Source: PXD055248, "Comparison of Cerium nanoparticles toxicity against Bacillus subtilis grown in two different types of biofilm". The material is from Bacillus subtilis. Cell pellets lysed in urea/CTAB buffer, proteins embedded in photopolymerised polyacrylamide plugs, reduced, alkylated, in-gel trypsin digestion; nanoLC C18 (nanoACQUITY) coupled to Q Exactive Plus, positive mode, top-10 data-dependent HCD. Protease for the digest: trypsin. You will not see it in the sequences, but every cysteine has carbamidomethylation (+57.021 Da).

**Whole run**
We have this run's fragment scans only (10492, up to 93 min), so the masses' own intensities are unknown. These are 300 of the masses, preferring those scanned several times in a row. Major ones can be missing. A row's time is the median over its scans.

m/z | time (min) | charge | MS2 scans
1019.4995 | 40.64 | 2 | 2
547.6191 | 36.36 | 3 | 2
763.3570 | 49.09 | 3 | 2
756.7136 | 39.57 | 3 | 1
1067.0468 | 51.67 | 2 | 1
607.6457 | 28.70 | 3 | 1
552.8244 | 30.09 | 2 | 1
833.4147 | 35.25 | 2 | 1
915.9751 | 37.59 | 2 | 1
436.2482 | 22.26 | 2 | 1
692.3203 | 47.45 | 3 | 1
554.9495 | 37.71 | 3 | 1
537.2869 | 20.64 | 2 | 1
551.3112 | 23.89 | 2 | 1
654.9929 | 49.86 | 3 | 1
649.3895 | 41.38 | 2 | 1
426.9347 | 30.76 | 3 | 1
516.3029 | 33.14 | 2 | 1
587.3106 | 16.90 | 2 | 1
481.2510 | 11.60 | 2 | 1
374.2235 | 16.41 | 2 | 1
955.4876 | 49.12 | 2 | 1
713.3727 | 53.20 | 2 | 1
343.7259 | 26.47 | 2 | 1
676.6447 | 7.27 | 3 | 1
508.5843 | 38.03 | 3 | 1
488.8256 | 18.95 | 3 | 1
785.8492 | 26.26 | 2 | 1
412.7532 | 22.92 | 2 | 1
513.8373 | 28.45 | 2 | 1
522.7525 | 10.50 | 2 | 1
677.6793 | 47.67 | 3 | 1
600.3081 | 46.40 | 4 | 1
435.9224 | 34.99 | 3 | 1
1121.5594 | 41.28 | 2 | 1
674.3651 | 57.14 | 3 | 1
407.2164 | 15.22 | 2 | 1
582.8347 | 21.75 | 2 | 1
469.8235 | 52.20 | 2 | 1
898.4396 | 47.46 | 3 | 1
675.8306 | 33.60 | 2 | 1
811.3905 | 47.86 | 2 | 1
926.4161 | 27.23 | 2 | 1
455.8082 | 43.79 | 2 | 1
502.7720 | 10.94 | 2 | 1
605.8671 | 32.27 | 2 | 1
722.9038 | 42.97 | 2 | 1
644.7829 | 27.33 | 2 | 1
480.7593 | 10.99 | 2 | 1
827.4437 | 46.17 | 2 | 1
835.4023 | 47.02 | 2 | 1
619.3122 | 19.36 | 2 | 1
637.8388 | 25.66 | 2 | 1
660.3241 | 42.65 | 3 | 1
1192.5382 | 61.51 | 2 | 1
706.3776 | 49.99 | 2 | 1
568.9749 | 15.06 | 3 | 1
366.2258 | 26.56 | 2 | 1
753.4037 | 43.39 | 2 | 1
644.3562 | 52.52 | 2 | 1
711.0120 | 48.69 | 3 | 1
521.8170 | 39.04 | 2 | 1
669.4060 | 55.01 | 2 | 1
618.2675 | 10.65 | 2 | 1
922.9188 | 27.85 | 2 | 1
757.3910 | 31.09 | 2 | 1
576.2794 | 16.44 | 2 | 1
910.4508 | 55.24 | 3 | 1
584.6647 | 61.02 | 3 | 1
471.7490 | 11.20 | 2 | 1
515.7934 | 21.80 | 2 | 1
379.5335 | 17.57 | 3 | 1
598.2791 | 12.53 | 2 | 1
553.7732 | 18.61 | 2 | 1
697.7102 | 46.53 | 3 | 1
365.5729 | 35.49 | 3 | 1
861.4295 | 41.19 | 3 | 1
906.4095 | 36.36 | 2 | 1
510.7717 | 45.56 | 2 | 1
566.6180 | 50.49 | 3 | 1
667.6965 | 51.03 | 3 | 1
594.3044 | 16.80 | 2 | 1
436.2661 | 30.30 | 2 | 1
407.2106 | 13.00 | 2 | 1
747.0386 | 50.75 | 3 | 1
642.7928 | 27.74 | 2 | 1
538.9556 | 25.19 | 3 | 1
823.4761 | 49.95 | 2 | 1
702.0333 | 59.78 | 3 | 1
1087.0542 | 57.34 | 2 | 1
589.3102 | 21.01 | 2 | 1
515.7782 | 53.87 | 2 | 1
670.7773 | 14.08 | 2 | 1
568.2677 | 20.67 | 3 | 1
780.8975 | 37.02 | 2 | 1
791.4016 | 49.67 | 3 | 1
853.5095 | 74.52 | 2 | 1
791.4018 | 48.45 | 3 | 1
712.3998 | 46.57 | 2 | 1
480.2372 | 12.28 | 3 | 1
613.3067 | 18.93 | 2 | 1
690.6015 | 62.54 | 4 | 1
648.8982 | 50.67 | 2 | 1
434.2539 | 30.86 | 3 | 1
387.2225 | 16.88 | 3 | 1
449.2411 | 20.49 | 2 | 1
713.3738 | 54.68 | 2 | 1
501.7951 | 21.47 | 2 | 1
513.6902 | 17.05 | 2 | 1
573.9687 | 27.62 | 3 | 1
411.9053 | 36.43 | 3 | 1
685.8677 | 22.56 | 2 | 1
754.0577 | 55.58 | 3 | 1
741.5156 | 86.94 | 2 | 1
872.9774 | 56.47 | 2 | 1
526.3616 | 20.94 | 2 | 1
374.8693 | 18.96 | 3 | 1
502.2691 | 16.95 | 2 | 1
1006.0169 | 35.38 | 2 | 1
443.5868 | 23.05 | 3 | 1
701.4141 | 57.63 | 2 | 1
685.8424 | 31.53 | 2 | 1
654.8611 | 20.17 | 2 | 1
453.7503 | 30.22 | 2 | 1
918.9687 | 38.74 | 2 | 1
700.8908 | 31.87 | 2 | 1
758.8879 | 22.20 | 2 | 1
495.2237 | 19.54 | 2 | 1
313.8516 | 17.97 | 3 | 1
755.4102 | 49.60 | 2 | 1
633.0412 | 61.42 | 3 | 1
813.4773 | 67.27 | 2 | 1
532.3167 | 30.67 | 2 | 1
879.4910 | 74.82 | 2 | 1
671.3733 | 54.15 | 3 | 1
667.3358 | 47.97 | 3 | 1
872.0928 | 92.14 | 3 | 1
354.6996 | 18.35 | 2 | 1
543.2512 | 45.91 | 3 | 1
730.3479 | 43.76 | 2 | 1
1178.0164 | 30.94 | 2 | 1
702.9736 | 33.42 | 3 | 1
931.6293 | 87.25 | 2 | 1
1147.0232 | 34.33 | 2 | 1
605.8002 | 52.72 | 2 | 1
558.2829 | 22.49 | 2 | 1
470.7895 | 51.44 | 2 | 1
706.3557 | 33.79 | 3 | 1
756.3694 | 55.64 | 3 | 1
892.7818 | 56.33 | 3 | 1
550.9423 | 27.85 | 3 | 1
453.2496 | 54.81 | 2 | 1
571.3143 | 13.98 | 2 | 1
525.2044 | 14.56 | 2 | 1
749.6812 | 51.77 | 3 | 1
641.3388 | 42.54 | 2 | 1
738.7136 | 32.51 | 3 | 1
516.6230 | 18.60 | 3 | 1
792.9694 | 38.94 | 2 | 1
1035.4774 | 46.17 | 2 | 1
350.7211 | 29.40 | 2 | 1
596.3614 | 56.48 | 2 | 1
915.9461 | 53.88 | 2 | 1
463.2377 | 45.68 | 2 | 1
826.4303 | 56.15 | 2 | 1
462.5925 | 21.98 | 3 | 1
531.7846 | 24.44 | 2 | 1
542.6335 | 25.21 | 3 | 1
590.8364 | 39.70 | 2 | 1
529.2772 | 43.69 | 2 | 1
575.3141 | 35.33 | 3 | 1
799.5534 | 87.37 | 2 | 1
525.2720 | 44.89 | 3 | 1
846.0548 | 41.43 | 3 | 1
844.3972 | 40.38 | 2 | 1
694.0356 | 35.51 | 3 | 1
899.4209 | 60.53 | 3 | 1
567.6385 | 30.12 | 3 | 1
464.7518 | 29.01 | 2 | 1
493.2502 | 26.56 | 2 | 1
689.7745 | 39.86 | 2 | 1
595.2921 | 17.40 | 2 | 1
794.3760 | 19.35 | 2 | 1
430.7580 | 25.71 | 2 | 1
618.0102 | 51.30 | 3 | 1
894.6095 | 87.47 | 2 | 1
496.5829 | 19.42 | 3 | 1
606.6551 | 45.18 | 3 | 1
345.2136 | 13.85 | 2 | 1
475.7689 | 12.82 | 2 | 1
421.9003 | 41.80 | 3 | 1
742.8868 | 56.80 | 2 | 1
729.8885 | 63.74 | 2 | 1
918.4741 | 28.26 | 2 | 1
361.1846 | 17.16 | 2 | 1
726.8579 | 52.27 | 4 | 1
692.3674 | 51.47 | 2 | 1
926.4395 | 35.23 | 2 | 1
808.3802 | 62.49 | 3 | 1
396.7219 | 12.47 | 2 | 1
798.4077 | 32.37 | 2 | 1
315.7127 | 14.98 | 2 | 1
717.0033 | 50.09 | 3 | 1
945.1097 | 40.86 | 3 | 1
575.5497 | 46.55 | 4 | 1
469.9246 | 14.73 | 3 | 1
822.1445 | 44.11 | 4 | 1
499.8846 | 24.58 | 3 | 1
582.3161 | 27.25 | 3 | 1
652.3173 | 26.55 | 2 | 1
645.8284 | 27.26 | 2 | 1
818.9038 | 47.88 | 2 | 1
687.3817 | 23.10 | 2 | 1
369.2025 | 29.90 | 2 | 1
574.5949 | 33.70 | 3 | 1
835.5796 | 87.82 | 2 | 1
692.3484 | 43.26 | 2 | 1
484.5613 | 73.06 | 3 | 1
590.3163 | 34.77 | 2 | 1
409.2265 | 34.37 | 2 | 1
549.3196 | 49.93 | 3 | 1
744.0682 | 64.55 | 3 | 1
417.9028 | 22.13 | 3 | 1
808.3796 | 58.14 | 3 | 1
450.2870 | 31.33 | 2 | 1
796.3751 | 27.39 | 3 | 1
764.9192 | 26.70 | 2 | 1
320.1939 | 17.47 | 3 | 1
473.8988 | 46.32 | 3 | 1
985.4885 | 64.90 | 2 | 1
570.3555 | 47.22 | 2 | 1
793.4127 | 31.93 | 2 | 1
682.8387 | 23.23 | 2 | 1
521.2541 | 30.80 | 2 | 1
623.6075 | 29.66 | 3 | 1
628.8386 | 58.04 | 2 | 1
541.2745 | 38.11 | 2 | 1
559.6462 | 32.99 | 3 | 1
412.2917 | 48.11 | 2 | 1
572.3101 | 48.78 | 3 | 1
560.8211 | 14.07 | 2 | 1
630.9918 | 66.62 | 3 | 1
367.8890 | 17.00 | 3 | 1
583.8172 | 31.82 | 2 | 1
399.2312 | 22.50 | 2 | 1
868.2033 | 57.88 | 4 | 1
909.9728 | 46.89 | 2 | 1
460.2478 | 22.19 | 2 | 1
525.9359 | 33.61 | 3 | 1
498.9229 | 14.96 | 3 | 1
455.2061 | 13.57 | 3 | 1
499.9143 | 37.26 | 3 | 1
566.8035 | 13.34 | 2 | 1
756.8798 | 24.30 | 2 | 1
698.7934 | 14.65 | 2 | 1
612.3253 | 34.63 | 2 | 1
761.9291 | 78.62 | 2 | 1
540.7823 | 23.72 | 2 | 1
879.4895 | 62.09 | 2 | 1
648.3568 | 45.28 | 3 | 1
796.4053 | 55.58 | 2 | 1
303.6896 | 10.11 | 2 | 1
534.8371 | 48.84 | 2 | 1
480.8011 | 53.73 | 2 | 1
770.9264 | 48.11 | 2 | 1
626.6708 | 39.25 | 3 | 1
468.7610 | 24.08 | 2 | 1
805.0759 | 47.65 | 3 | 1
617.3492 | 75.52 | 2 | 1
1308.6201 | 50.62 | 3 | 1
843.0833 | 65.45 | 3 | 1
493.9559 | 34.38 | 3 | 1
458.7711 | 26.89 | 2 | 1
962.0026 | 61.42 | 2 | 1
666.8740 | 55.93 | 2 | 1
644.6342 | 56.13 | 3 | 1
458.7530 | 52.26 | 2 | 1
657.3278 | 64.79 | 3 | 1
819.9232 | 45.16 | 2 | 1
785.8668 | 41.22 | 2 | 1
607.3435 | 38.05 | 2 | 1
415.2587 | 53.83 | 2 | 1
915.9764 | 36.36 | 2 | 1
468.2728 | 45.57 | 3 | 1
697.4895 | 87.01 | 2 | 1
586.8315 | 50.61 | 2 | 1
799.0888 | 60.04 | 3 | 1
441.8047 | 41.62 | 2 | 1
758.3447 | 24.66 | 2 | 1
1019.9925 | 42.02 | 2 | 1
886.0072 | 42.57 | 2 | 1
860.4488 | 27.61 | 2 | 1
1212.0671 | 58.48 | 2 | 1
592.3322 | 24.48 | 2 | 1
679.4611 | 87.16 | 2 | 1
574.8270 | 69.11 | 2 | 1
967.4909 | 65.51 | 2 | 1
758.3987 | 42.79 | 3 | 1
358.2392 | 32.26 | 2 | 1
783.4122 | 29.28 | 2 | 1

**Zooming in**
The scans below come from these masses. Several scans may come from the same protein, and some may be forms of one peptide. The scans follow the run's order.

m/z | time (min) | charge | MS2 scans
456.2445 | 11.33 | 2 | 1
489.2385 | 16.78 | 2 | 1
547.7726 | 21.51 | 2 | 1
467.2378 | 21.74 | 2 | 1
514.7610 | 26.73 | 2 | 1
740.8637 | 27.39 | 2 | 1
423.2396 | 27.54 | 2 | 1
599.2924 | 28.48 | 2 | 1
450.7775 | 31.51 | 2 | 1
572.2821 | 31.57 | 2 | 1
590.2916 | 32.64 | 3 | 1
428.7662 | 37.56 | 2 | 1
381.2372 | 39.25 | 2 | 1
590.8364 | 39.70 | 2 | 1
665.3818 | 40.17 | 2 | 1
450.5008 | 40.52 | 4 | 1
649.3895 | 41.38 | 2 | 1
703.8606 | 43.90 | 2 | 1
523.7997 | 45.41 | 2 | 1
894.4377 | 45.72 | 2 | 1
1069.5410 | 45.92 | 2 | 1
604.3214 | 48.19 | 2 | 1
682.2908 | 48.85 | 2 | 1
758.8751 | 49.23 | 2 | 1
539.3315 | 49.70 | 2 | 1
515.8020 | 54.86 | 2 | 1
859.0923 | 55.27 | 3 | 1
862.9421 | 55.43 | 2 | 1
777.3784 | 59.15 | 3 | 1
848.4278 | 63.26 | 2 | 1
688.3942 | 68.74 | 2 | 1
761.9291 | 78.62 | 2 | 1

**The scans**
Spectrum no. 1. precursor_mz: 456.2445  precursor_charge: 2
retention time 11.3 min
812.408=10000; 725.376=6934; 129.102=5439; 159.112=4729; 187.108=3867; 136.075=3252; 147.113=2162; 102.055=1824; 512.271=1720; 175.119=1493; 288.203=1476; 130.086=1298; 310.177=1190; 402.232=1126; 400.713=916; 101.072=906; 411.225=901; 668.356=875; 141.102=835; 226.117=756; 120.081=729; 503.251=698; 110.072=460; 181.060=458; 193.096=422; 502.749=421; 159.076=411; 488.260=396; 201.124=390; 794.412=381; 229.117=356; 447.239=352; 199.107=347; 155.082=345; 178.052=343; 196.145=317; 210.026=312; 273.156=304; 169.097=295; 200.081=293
Peptide: VSGGVTTYK, 99%
Source protein: Membrane protein YknW (yknW, O31709)
Annotated peaks:
812.408: y8
725.376: y7
129.102: y1-H2O
159.112: a2
187.108: b2
136.075: immonium Y
147.113: y1
512.271: y4
130.086: y1-NH3
310.177: y2
411.225: y3
668.356: y6
226.117: b3-H2O
201.124: internal VT
794.412: y8-H2O
447.239: p-H2O 2+
169.097: b2-H2O

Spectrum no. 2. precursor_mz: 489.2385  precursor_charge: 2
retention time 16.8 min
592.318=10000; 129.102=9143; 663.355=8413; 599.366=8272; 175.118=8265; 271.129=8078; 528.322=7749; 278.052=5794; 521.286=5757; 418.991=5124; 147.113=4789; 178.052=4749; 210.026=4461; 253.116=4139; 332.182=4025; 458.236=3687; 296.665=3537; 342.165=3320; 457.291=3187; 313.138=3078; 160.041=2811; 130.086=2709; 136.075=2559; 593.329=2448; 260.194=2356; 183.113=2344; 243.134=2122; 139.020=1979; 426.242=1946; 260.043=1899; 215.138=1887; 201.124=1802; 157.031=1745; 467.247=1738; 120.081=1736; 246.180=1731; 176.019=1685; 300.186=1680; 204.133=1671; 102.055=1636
Peptide: unknown

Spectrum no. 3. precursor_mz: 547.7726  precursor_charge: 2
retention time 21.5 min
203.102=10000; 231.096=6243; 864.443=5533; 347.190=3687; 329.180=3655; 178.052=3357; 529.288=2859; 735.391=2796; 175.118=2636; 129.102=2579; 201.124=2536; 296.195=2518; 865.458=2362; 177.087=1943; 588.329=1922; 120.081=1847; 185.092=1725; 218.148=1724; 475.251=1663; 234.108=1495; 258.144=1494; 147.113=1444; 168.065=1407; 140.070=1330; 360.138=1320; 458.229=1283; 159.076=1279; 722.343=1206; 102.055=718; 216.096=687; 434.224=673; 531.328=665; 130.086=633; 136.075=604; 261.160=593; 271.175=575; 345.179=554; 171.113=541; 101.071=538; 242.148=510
Peptide: TEEFLQEAK, 99%
Source protein: 6-phosphogluconate dehydrogenase, NADP(+)-dependent, decarboxylating (gndA, P80859)
Annotated peaks:
203.102: a2
231.096: b2
864.443: y7
347.190: y3
329.180: y3-H2O
735.391: y6
129.102: y1-H2O
201.124: y2-NH3
588.329: y5
120.081: immonium F
218.148: y2
475.251: y4
147.113: y1
360.138: b3
458.229: y4-NH3
102.055: immonium E
130.086: y1-NH3
261.160: internal FL
101.071: immonium Q
242.148: internal LQ

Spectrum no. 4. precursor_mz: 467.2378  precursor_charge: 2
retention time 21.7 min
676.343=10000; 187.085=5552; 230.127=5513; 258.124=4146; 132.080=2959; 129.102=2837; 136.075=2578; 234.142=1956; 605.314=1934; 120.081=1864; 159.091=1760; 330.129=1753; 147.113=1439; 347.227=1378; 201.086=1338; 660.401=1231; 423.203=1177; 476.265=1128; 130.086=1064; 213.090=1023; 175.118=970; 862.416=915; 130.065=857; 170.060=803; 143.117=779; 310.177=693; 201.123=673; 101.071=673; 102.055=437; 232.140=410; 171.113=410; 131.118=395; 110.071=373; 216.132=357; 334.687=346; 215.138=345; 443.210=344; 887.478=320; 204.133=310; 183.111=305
Peptide: AWAEELSK, 99%
Source protein: General stress protein 14 (ywrO, P80871)
Annotated peaks:
676.343: y6
230.127: a2
258.124: b2
129.102: y1-H2O
234.142: y2
605.314: y5
159.091: immonium W
330.129: internal AEE
147.113: y1
347.227: y3
201.086: internal AE
423.203: y7-NH3 2+
476.265: y4
130.086: y1-NH3
862.416: y7
201.123: internal LS
102.055: immonium E
216.132: y2-H2O
443.210: internal AEEL
183.111: internal LS-H2O

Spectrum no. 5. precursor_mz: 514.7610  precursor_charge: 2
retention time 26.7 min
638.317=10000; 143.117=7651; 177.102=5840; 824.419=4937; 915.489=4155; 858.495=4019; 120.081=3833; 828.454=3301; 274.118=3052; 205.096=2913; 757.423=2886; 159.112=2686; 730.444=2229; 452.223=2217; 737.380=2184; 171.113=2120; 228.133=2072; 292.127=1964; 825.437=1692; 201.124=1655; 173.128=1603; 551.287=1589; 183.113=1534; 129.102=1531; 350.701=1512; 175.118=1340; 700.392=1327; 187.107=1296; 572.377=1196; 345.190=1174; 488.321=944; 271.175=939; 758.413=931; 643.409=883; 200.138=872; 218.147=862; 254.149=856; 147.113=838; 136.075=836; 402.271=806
Peptide: GFSVSVYNR, 99%
Source protein: 6-phosphogluconate dehydrogenase, NADP(+)-dependent, decarboxylating (gndA, P80859)
Annotated peaks:
638.317: y5
177.102: a2
824.419: y7
120.081: immonium F
274.118: b3-H2O
205.096: b2
159.112: internal SV-CO
452.223: y3
737.380: y6
292.127: b3
551.287: y4
175.118: y1
187.107: internal SV
136.075: immonium Y

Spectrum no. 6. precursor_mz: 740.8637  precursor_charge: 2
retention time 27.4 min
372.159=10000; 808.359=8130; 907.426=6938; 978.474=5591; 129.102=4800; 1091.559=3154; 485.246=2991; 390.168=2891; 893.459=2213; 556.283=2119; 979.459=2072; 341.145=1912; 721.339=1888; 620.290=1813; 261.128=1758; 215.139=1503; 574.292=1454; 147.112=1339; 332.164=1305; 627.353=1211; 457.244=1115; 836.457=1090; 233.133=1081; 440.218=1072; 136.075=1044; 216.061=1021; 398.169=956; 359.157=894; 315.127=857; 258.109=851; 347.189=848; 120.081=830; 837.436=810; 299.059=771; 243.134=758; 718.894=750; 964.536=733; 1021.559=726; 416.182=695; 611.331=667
Peptide: ELM[Oxidation]LAVSTGSEAEK, 99%
Source protein: General stress protein 14 (ywrO, P80871)
Annotated peaks:
372.159: b3-H2O
808.359: y8
907.426: y9
978.474: y10
129.102: y1-H2O
1091.559: y11
485.246: b4-H2O
390.168: b3
556.283: b5-H2O
721.339: y7
620.290: y6
261.128: internal LM[Oxidation]
215.139: a2
574.292: b5
147.112: y1
332.164: internal M[Oxidation]LA
233.133: internal LM[Oxidation]-CO
347.189: y3
243.134: b2

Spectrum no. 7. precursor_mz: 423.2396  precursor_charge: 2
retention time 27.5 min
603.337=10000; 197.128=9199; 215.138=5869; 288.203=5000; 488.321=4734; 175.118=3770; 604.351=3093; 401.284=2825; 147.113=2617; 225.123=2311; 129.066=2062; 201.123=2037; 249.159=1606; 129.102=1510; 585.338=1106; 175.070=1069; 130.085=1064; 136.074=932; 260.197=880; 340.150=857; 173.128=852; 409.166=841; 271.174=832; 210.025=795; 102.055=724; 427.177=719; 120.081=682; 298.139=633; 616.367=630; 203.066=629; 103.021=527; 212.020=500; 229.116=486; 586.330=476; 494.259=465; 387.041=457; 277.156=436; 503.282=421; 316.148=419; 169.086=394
Peptide: EIDSILR, 99%
Source protein: Nucleoside triphosphate/diphosphate phosphatase (ygaC, Q796Z1)
Annotated peaks:
603.337: y5
215.138: a2
288.203: y2
488.321: y4
175.118: y1
401.284: y3
225.123: b2-H2O
201.123: internal SI
585.338: y5-H2O
175.070: internal DS-CO
340.150: b3-H2O
173.128: internal SI-CO
271.174: y2-NH3
102.055: a1
427.177: b4-H2O
298.139: internal IDS-H2O
203.066: internal DS
229.116: internal ID
586.330: y5-NH3
316.148: internal IDS

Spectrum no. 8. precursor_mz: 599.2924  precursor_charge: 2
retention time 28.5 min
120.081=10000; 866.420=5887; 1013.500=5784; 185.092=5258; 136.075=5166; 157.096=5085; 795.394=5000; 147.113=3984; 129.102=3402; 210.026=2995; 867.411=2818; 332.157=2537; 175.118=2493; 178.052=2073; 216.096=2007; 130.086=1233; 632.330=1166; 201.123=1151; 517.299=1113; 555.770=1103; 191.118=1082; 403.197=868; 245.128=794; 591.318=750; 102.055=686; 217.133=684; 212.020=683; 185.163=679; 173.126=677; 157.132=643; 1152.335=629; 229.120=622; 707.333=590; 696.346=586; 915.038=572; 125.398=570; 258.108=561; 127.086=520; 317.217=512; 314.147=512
Peptide: SPFAYDGEAIK, 99%
Source protein: Nucleoside triphosphate/diphosphate phosphatase (ygaC, Q796Z1)
Annotated peaks:
120.081: immonium F
866.420: y8
1013.500: y9
185.092: b2
136.075: immonium Y
157.096: a2
795.394: y7
147.113: y1
129.102: y1-H2O
332.157: b3
130.086: y1-NH3
632.330: y6
517.299: y5
555.770: y10 2+
403.197: b4
245.128: internal PF
102.055: immonium E
217.133: internal PF-CO
258.108: internal GEA
314.147: b3-H2O

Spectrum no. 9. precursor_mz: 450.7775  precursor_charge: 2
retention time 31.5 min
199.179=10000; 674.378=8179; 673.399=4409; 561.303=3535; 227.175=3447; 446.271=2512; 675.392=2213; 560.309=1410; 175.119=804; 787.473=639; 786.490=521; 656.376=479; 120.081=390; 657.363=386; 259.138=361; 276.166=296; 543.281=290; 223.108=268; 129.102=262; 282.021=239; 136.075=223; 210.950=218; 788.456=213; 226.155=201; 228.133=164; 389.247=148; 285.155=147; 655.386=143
Peptide: LILN[Deamidated]GITR, 95%
Source protein: D-alanine aminotransferase (dat, O07597)
Annotated peaks:
199.179: a2
674.378: y6
561.303: y5
227.175: b2
446.271: y4
175.119: y1
787.473: y7
656.376: y6-H2O
657.363: y6-NH3
259.138: y2-NH3
276.166: y2
543.281: y5-H2O
389.247: y3

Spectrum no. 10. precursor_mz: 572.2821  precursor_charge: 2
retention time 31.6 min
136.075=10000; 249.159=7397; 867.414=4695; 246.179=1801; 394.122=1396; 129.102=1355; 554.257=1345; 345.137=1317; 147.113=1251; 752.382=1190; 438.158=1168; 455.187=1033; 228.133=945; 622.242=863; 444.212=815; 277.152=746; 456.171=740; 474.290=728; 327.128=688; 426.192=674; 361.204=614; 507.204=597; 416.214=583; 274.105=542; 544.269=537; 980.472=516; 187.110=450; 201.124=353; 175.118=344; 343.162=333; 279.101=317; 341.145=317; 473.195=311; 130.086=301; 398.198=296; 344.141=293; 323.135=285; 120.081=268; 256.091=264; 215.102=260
Peptide: YIDYDLDVK, 99%
Source protein: Nucleoside triphosphate/diphosphate phosphatase (ygaC, Q796Z1)
Annotated peaks:
136.075: immonium Y
249.159: a2
867.414: y7
246.179: y2
394.122: internal DYD
129.102: y1-H2O
147.113: y1
752.382: y6
277.152: b2
474.290: y4
361.204: y3
507.204: internal IDYD
130.086: y1-NH3
344.141: internal DLD
215.102: internal DV

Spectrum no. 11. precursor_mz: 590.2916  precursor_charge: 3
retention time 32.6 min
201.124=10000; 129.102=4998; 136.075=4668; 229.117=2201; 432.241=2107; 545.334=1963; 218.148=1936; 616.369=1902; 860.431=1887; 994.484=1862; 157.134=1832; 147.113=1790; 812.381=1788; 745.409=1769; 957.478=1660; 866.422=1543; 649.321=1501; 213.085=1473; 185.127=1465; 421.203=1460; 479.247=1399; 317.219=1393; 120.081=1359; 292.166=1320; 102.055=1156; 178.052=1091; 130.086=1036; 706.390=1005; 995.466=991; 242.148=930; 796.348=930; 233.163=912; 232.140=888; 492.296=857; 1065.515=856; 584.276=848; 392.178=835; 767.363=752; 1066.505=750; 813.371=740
Peptide: DLYKEYPDEAIDVAK, 99%
Source protein: General stress protein 14 (ywrO, P80871)
Annotated peaks:
201.124: a2
129.102: y1-H2O
136.075: immonium Y
229.117: b2
432.241: y4
545.334: y5
218.148: y2
616.369: y6
860.431: y8
157.134: internal AI-CO
147.113: y1
812.381: b6
745.409: y7
957.478: y9
649.321: b5
213.085: internal PD
185.127: internal AI
479.247: y9 2+
317.219: y3
292.166: internal YK
102.055: immonium E
130.086: y1-NH3
392.178: b3
767.363: b13-H2O 2+

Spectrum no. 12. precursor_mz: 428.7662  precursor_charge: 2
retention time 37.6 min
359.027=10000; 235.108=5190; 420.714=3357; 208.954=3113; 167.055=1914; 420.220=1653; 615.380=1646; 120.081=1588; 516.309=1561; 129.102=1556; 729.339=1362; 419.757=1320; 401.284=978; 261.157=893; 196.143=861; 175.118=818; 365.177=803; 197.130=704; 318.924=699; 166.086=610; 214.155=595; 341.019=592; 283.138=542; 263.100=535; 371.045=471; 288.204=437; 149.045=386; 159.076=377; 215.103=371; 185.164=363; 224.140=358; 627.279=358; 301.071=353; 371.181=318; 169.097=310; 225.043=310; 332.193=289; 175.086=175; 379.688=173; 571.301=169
Peptide: QLVDILR, 99%
Source protein: ABC transporter ATP-binding protein YtrB (ytrB, O34641)
Annotated peaks:
615.380: y5
516.309: y4
419.757: p-H2O 2+
401.284: y3
175.118: y1
214.155: a2
288.204: y2
224.140: b2-H2O

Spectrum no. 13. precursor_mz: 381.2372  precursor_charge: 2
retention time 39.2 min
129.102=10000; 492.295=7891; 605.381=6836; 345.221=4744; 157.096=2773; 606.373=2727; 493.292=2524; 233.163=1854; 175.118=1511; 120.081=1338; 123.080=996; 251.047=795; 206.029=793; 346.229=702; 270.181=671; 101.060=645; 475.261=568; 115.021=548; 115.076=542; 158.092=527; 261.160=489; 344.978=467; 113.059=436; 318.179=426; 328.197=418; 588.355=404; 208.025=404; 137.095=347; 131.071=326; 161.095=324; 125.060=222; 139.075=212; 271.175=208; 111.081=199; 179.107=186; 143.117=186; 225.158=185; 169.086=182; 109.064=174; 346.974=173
Peptide: GVLFGLR, 90%
Source protein: D-alanine aminotransferase (dat, O07597)
Annotated peaks:
129.102: a2
492.295: y4
605.381: y5
345.221: y3
157.096: b2
233.163: internal LF-CO
175.118: y1
120.081: immonium F
270.181: b3
475.261: y4-NH3
158.092: y1-NH3
261.160: internal LF
318.179: internal LFG
328.197: y3-NH3
588.355: y5-NH3
271.175: y2-NH3

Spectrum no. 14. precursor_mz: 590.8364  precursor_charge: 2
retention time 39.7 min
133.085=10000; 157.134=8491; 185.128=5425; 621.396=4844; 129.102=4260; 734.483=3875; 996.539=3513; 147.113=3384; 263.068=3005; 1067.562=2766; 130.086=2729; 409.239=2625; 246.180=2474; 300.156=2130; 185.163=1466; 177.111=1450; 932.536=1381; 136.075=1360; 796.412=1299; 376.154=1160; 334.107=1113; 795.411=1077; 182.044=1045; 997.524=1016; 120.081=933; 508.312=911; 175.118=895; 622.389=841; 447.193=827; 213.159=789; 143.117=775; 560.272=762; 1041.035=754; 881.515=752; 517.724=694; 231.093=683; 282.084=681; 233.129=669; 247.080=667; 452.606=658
Peptide: LADM[Oxidation]IIVYVK, 99%
Source protein: Uroporphyrinogen decarboxylase (hemE, P32395)
Annotated peaks:
157.134: a2
185.128: b2
621.396: y5
129.102: y1-H2O
734.483: y6
996.539: y8
147.113: y1
263.068: internal DM[Oxidation]
1067.562: y9
130.086: y1-NH3
409.239: y3
246.180: y2
300.156: b3
185.163: internal IV-CO
136.075: immonium Y
376.154: internal DM[Oxidation]I
334.107: internal ADM[Oxidation]
508.312: y4
447.193: b4
213.159: internal IV
560.272: b5
881.515: y7

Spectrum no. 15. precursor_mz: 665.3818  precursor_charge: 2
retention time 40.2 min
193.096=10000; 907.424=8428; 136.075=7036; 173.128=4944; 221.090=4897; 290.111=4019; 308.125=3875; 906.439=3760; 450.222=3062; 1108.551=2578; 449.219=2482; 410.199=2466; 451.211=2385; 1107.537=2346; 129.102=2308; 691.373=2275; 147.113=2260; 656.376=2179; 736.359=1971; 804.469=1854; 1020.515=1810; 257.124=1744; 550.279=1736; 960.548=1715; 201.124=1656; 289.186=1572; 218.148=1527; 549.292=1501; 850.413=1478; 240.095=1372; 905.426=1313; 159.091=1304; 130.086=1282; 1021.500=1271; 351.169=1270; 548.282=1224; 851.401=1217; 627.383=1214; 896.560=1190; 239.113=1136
Peptide: QQIGVIGLAVM[Oxidation]GK, 99%
Source protein: 6-phosphogluconate dehydrogenase, NADP(+)-dependent, decarboxylating (gndA, P80859)
Annotated peaks:
410.199: b4-NH3
129.102: y1-H2O
691.373: y7
147.113: y1
656.376: p-H2O 2+
804.469: y8
257.124: b2
960.548: y10
240.095: b2-NH3
130.086: y1-NH3
351.169: y3
627.383: y7-CH4SO
896.560: y10-CH4SO
239.113: b2-H2O

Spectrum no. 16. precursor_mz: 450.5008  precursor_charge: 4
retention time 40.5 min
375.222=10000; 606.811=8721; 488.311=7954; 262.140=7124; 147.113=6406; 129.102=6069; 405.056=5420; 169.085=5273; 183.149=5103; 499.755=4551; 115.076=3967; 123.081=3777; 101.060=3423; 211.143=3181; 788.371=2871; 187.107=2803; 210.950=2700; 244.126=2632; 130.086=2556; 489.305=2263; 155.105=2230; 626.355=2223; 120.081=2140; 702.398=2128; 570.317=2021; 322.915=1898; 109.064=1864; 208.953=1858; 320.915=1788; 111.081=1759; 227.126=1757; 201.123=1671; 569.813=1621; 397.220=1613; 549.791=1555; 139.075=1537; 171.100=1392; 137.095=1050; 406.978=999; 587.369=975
Peptide: KDEETGKPLVDVILDK, 99%
Source protein: 6-phosphogluconate dehydrogenase, NADP(+)-dependent, decarboxylating (gndA, P80859)
Annotated peaks:
375.222: y3
606.811: b11 2+
488.311: y4
262.140: y2
147.113: y1
129.102: y1-H2O
183.149: internal PL-CO
499.755: b9 2+
211.143: internal PL
788.371: b7
244.126: b2
130.086: y1-NH3
702.398: y6
587.369: y5

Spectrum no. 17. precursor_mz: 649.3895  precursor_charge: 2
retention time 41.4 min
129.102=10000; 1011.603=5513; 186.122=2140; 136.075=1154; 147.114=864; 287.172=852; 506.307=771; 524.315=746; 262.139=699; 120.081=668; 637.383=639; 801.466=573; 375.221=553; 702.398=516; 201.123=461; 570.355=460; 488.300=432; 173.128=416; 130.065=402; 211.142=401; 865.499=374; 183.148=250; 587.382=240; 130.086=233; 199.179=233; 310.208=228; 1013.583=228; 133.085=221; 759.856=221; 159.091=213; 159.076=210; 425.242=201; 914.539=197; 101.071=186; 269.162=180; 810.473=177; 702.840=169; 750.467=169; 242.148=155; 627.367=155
Against scan 16, the neutral mass is about 501.21 Da lighter. The peaks in common include scan 16's y1, y2, y3, y4, y5 and y6.
Peptide: TGKPLVDVILDK, 99%
Source protein: 6-phosphogluconate dehydrogenase, NADP(+)-dependent, decarboxylating (gndA, P80859)
Annotated peaks:
129.102: y1-H2O
1011.603: y9
147.114: y1
287.172: b3
506.307: y9 2+
262.139: y2
801.466: y7
375.221: y3
702.398: y6
570.355: y10 2+
488.300: y4
587.382: y5
130.086: y1-NH3
159.076: b2
914.539: y8
269.162: b3-H2O
810.473: b8

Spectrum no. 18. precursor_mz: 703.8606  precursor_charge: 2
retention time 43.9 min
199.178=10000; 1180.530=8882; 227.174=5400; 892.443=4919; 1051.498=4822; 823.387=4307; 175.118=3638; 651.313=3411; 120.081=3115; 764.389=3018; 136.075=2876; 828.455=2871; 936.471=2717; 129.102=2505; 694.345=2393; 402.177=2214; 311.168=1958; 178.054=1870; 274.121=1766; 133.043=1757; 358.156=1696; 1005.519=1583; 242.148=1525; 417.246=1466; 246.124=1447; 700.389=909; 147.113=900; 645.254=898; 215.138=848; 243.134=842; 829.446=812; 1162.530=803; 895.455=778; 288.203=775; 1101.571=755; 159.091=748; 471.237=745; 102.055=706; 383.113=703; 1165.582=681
Peptide: LLEDLENYELR, 99%
Source protein: Probable NADH-dependent butanol dehydrogenase 2 (yugK, O05240)
Annotated peaks:
199.178: a2
1180.530: y9
227.174: b2
1051.498: y8
823.387: y6
175.118: y1
136.075: immonium Y
936.471: y7
694.345: y5
358.156: internal LED
417.246: y3
215.138: internal LE-CO
243.134: internal LE
1162.530: y9-H2O
288.203: y2
471.237: b4
102.055: immonium E

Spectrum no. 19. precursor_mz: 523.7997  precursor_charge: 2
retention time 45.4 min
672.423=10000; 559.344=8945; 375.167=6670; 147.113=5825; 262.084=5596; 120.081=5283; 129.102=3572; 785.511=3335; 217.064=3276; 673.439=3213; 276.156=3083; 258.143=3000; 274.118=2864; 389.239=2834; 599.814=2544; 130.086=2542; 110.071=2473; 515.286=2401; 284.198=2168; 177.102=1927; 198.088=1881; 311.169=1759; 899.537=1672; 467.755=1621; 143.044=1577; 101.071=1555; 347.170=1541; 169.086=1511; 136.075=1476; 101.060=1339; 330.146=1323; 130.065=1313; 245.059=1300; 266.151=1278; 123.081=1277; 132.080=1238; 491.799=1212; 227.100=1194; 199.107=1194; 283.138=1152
Peptide: M[Oxidation]NILGLIEK, 99%
Source protein: D-alanine aminotransferase (dat, O07597)
Annotated peaks:
672.423: y6
559.344: y5
375.167: b3
147.113: y1
262.084: b2
129.102: y1-H2O
785.511: y7
276.156: y2
258.143: y2-H2O
389.239: y3
130.086: y1-NH3
515.286: p-NH3 2+
284.198: internal ILG
198.088: b2-CH4SO
311.169: b3-CH4SO
347.170: a3
245.059: b2-NH3
491.799: p-CH4SO 2+

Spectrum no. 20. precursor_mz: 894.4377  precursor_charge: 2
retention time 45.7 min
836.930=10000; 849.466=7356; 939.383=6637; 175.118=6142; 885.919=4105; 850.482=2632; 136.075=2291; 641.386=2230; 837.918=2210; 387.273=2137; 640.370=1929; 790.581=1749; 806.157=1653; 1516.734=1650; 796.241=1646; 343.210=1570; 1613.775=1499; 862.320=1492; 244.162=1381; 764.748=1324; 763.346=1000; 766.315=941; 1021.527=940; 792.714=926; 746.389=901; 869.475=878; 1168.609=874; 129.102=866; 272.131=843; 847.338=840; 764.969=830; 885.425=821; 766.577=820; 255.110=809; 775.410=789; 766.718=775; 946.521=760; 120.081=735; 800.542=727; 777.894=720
Peptide: DRGYQFGDGIYEVIR, 99%
Source protein: D-alanine aminotransferase (dat, O07597)
Annotated peaks:
836.930: y14 2+
849.466: y7
939.383: b8
175.118: y1
885.919: p-NH3 2+
136.075: immonium Y
387.273: y3
1516.734: y13
1613.775: b14
1021.527: y9
1168.609: y10
272.131: b2
885.425: p-H2O 2+
255.110: b2-NH3
120.081: immonium F

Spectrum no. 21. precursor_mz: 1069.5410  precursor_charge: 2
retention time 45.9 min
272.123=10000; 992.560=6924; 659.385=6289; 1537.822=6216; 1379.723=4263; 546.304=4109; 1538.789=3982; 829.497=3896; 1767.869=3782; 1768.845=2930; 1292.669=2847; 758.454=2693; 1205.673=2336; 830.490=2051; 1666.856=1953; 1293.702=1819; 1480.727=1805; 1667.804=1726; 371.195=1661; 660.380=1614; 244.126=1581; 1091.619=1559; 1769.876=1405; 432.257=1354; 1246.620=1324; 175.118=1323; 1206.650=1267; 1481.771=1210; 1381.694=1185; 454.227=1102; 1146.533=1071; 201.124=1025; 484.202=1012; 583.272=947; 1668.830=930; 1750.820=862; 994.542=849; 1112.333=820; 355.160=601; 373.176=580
Peptide: DGVVTEGTSSNVYAVINGTVR, 99%
Source protein: D-alanine aminotransferase (dat, O07597)
Annotated peaks:
272.123: b3
992.560: y9
659.385: y6
1537.822: y15
1379.723: y13
546.304: y5
829.497: y8
1767.869: y17
758.454: y7
1205.673: y11
1666.856: y16
371.195: b4
244.126: a3
1091.619: y10
432.257: y4
175.118: y1
454.227: b5-H2O
1146.533: b12
201.124: internal VT
583.272: b6-H2O

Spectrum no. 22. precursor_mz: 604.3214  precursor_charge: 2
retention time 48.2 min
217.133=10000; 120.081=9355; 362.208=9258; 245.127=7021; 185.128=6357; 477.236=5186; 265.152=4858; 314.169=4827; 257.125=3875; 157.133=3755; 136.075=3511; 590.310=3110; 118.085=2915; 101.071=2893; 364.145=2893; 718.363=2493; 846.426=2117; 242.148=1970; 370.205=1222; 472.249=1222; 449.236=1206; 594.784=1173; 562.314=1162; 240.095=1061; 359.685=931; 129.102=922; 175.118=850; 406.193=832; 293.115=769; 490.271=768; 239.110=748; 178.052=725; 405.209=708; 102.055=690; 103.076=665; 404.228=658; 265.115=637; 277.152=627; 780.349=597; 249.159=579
Peptide: LAEYIQQPFV, 99%
Source protein: General stress protein 14 (ywrO, P80871)
Annotated peaks:
217.133: internal PF-CO
120.081: immonium F
362.208: y3
245.127: internal PF
185.128: b2
477.236: b4
265.152: y2
314.169: b3
257.125: internal QQ
157.133: a2
136.075: immonium Y
590.310: b5
118.085: y1
101.071: immonium Q
364.145: internal AEY
718.363: b6
846.426: b7
242.148: internal IQ
370.205: internal IQQ
472.249: y4-H2O
449.236: a4
406.193: internal EYI
490.271: y4
405.209: internal YIQ
102.055: immonium E
277.152: internal YI
249.159: internal YI-CO

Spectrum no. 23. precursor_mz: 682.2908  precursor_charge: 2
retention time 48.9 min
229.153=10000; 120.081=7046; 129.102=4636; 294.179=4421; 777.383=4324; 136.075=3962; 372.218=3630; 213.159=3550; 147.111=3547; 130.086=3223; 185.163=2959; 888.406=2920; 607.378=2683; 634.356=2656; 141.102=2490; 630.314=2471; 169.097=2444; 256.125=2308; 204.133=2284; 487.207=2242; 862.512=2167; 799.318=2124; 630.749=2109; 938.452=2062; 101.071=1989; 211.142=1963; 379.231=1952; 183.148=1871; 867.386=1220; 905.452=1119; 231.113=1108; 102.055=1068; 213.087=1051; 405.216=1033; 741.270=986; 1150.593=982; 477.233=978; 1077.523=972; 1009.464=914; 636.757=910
Peptide: none found

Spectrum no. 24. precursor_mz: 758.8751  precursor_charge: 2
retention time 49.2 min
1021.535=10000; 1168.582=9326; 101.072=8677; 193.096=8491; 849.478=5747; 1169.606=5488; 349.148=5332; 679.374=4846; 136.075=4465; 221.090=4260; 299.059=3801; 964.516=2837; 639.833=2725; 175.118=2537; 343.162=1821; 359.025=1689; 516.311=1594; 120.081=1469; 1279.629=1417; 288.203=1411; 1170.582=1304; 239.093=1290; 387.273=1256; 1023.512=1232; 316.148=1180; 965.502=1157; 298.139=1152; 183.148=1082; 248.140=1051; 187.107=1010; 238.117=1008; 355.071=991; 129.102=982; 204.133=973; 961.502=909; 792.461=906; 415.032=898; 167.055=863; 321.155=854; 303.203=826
Against scan 20, this peptide measures about 271.13 Da lighter. Recurring here: scan 20's y1, y3, y7 and y9.
Peptide: GYQFGDGIYEVIR, 99%
Source protein: D-alanine aminotransferase (dat, O07597)
Annotated peaks:
1021.535: y9
1168.582: y10
101.072: immonium Q
193.096: a2
849.478: y7
349.148: b3
679.374: y5
136.075: immonium Y
221.090: b2
964.516: y8
639.833: y11-H2O 2+
175.118: y1
343.162: internal GDGI
516.311: y4
120.081: immonium F
1279.629: y11-NH3
288.203: y2
387.273: y3
792.461: y6
321.155: a3

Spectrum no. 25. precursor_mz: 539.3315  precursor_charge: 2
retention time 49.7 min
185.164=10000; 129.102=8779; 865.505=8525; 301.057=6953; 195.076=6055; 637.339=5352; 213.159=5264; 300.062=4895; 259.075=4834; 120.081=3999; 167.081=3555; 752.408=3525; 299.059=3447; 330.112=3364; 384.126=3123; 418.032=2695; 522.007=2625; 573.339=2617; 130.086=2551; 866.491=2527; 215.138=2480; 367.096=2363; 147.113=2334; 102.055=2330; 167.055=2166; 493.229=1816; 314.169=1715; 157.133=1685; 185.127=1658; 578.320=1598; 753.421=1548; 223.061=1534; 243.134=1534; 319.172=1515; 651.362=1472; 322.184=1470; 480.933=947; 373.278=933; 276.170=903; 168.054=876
Peptide: VLLTYDLLK, 99%
Source protein: Acetoin utilization protein AcuC (acuC, P39067)
Annotated peaks:
185.164: a2
129.102: y1-H2O
865.505: y7
213.159: b2
752.408: y6
130.086: y1-NH3
147.113: y1
493.229: internal LTYD
651.362: y5
373.278: y3

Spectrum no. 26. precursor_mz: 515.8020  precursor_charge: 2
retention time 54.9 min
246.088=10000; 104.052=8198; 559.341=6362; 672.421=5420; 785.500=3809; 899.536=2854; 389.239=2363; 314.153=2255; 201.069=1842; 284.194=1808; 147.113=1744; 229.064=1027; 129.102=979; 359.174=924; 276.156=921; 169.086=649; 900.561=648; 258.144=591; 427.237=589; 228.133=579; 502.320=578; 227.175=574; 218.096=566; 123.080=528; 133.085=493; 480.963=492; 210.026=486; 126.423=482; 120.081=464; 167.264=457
Against scan 19, the neutral mass is about 16.00 Da lighter. Recurring here: scan 19's y1, y2, y3, y5, y6 and y7. Shifted by that mass: that scan's b2 to 246.088, b3 to 359.174.
Peptide: MNILGLIEK, 99%
Source protein: D-alanine aminotransferase (dat, O07597)
Annotated peaks:
246.088: b2
104.052: immonium M
559.341: y5
672.421: y6
785.500: y7
899.536: y8
389.239: y3
284.194: internal ILG
147.113: y1
229.064: b2-NH3
129.102: y1-H2O
359.174: b3
276.156: y2
258.144: y2-H2O
228.133: internal NI
502.320: y4
227.175: internal IL
218.096: a2

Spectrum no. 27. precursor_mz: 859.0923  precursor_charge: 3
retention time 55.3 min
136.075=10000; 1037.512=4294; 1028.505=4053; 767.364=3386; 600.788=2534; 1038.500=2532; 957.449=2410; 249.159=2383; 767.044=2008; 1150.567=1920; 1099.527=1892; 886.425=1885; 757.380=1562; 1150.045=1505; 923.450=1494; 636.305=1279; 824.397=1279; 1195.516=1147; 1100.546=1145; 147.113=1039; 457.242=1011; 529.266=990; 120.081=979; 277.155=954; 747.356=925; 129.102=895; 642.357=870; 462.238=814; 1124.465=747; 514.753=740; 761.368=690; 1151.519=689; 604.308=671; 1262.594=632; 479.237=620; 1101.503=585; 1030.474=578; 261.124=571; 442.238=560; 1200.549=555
Peptide: YLPPYVFYGVNYAAAEDISHSAK, 99%
Source protein: General stress protein 14 (ywrO, P80871)
Annotated peaks:
136.075: immonium Y
1028.505: y10
957.449: y9
249.159: a2
1099.527: y11
886.425: y8
757.380: y7
1150.045: y21 2+
1100.546: b9
147.113: y1
457.242: internal PPYV
529.266: y5
120.081: immonium F
277.155: b2
129.102: y1-H2O
642.357: y6
514.753: y10 2+
604.308: internal PPYVF
1262.594: y12
479.237: y9 2+
261.124: internal PY
442.238: y4

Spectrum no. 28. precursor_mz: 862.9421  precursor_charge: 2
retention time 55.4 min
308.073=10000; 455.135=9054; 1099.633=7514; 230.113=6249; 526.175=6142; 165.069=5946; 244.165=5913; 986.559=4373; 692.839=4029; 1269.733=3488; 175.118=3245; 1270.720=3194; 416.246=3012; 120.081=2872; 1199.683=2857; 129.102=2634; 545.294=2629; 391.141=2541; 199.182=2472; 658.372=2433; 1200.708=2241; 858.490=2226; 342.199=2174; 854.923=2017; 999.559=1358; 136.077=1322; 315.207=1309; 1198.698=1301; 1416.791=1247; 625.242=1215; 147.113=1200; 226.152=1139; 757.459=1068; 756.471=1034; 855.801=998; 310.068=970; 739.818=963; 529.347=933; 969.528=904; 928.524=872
Peptide: M[Oxidation]CFAVLQTVIETAPK at M+1, 99%
Source protein: Probable NADH-dependent butanol dehydrogenase 2 (yugK, O05240)
Annotated peaks:
308.073: b2
455.135: b3
1099.633: y10
230.113: internal QT
526.175: b4
244.165: y2
986.559: y9
1269.733: y12
416.246: y4
120.081: immonium F
129.102: y1-H2O
545.294: y5
391.141: b3-CH4SO
658.372: y6
858.490: y8
342.199: internal VIE
315.207: y3
1198.698: y11
1416.791: y13
625.242: b5
147.113: y1
226.152: y2-H2O
757.459: y7
969.528: y9-NH3

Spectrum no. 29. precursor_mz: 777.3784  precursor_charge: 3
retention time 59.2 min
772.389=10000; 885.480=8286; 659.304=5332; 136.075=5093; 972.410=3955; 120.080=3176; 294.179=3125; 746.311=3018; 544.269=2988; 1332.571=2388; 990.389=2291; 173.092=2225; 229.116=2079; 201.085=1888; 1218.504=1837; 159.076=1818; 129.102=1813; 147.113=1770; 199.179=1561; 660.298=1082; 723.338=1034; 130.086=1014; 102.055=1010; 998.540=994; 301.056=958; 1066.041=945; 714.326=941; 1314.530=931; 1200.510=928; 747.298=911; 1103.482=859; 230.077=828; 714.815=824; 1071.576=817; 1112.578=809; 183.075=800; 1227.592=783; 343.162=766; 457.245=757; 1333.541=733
Peptide: EAYDREPELDNLLLDSYFK, 99%
Source protein: 6-phosphogluconate dehydrogenase, NADP(+)-dependent, decarboxylating (gndA, P80859)
Annotated peaks:
772.389: y6
885.480: y7
659.304: y5
136.075: immonium Y
972.410: b8-H2O
120.080: immonium F
294.179: y2
746.311: b6-H2O
544.269: y4
1332.571: b11
173.092: a2
229.116: internal LD
201.085: b2
1218.504: b10
129.102: y1-H2O
147.113: y1
723.338: b12 2+
130.086: y1-NH3
102.055: a1
998.540: y8
714.326: b12-H2O 2+
1200.510: b10-H2O
747.298: b6-NH3
1103.482: b9
230.077: internal DN
714.815: b12-NH3 2+
1112.578: y9
183.075: b2-H2O
343.162: internal LDN
457.245: y3

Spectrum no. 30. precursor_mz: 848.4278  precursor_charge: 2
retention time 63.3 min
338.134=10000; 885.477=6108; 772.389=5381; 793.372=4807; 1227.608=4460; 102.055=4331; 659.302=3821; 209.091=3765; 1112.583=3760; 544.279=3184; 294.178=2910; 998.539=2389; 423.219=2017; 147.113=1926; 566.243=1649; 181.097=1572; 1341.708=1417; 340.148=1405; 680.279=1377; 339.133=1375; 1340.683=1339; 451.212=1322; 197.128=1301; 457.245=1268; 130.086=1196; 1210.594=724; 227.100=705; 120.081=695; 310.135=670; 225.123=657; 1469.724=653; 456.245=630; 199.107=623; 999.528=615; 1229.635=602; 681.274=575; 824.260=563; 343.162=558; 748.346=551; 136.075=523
Relative to scan 29, the neutral mass is about 634.27 Da lighter. The peaks in common include scan 29's y2, y3, y4, y5, y6, y7, y8 and y9.
Peptide: EPELDNLLLDSYFK, 99%
Source protein: 6-phosphogluconate dehydrogenase, NADP(+)-dependent, decarboxylating (gndA, P80859)
Annotated peaks:
338.134: b3-H2O
885.477: y7
772.389: y6
793.372: b7-H2O
1227.608: y10
102.055: a1
659.302: y5
209.091: b2-H2O
1112.583: y9
544.279: y4
294.178: y2
998.539: y8
147.113: y1
566.243: b5-H2O
680.279: b6-H2O
1340.683: y11
451.212: b4-H2O
457.245: y3
130.086: y1-NH3
1210.594: y10-NH3
227.100: b2
120.081: immonium F
1469.724: y12
199.107: a2
681.274: b6-NH3
136.075: immonium Y

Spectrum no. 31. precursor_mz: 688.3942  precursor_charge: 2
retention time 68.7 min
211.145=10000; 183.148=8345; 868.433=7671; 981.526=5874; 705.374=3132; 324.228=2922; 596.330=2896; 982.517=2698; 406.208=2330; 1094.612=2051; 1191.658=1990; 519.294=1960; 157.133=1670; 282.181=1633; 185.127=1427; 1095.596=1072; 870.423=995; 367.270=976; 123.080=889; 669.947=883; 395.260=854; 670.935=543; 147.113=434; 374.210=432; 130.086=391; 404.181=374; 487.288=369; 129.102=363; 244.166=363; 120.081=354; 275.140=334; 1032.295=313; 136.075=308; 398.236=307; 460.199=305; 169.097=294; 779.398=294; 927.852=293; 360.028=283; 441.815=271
Peptide: IAPLIYWLCVK, 99%
Source protein: Membrane protein YknW (yknW, O31709)
Annotated peaks:
211.145: internal PL
183.148: internal PL-CO
868.433: y6
981.526: y7
705.374: y5
324.228: internal PLI
596.330: y9 2+
406.208: y3
1094.612: y8
1191.658: y9
519.294: y4
157.133: a2
282.181: b3
185.127: b2
367.270: a4
395.260: b4
147.113: y1
130.086: y1-NH3
487.288: internal PLIY
129.102: y1-H2O
136.075: immonium Y
460.199: internal WLC
169.097: internal AP

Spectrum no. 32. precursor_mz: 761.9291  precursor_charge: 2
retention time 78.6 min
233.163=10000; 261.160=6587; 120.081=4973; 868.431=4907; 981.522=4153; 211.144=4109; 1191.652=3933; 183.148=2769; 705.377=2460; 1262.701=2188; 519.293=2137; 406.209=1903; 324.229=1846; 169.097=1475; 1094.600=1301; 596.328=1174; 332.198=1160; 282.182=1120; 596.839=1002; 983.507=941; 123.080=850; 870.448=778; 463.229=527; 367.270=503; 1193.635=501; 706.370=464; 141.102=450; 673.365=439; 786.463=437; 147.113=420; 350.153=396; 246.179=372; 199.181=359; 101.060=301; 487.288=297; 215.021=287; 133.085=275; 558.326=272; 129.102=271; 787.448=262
Relative to scan 31, the neutral mass is about 147.07 Da heavier. Recurring here: scan 31's y3, y4, y5, y6, y7, y8, y9 and y9 2+. Shifted by that mass: scan 31's b2 to 332.198 (b3 here).
Peptide: FIAPLIYWLCVK, 99%
Source protein: Membrane protein YknW (yknW, O31709)
Annotated peaks:
233.163: a2
261.160: b2
120.081: immonium F
868.431: y6
981.522: y7
211.144: internal PL
1191.652: y9
183.148: internal PL-CO
705.377: y5
1262.701: y10
519.293: y4
406.209: y3
324.229: internal PLI
169.097: internal AP
1094.600: y8
596.328: y9 2+
332.198: b3
282.182: internal IAP
463.229: internal IYW
141.102: internal AP-CO
673.365: internal PLIYW
147.113: y1
246.179: y2
487.288: internal PLIY
129.102: y1-H2O

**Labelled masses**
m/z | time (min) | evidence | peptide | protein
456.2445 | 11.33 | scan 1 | VSGGVTTYK | yknW
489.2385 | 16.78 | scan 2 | not assigned | -
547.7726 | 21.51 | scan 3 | TEEFLQEAK | gndA
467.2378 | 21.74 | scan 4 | AWAEELSK | ywrO
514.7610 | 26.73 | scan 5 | GFSVSVYNR | gndA
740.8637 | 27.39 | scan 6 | ELM[Oxidation]LAVSTGSEAEK | ywrO
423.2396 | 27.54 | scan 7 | EIDSILR | ygaC
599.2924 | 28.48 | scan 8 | SPFAYDGEAIK | ygaC
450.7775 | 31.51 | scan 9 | LILN[Deamidated]GITR | dat
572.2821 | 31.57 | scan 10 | YIDYDLDVK | ygaC
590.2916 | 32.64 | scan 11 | DLYKEYPDEAIDVAK | ywrO
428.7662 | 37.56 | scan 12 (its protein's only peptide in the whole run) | QLVDILR | ytrB (rests on one peptide)
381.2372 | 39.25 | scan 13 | GVLFGLR | dat
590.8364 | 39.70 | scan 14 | LADM[Oxidation]IIVYVK | hemE
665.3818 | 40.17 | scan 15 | QQIGVIGLAVM[Oxidation]GK | gndA
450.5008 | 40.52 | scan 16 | KDEETGKPLVDVILDK | gndA
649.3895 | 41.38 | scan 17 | TGKPLVDVILDK | gndA
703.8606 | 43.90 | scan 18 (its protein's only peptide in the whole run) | LLEDLENYELR | yugK (rests on one peptide)
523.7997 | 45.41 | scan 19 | M[Oxidation]NILGLIEK | dat
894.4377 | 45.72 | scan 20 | DRGYQFGDGIYEVIR | dat
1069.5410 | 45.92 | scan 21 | DGVVTEGTSSNVYAVINGTVR | dat
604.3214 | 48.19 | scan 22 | LAEYIQQPFV | ywrO
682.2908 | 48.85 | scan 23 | not assigned | -
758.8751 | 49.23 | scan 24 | GYQFGDGIYEVIR | dat
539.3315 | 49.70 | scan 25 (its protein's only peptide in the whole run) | VLLTYDLLK | acuC (rests on one peptide)
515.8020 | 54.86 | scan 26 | MNILGLIEK | dat
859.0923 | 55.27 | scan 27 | YLPPYVFYGVNYAAAEDISHSAK | ywrO
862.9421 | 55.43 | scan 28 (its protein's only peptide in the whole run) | M[Oxidation]CFAVLQTVIETAPK at M+1 | yugK (rests on one peptide)
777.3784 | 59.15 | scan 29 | EAYDREPELDNLLLDSYFK | gndA
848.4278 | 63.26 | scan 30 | EPELDNLLLDSYFK | gndA
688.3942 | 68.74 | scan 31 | IAPLIYWLCVK | yknW
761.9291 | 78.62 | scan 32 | FIAPLIYWLCVK | yknW

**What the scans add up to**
- Scans 1, 31 and 32: 3 peptides of Membrane protein YknW (yknW, O31709). These scans cover residues 103-123 of its 231 residues.
- Scans 3, 5, 15, 16, 17, 29 and 30: 7 peptides of 6-phosphogluconate dehydrogenase, NADP(+)-dependent, decarboxylating (gndA, P80859). These scans cover residues 4-16, 26-34, 39-47, 241-256 and 377-395 of its 469 residues.
- Scans 4, 6, 11, 22 and 27: 5 peptides of General stress protein 14 (ywrO, P80871). These scans cover residues 20-27, 35-49, 100-113, 142-164 and 166-175 of its 175 residues.
- Scans 7, 8 and 10: 3 peptides of Nucleoside triphosphate/diphosphate phosphatase (ygaC, Q796Z1). These scans cover residues 90-109 and 136-142 of its 176 residues.
- Scans 9, 13, 19, 20, 21, 24 and 26: 6 peptides of D-alanine aminotransferase (dat, O07597). These scans cover residues 21-35, 39-45, 171-191 and 198-214 of its 282 residues.
- Scans 18 and 28: 2 peptides of Probable NADH-dependent butanol dehydrogenase 2 (yugK, O05240). These scans cover residues 216-241 of its 390 residues.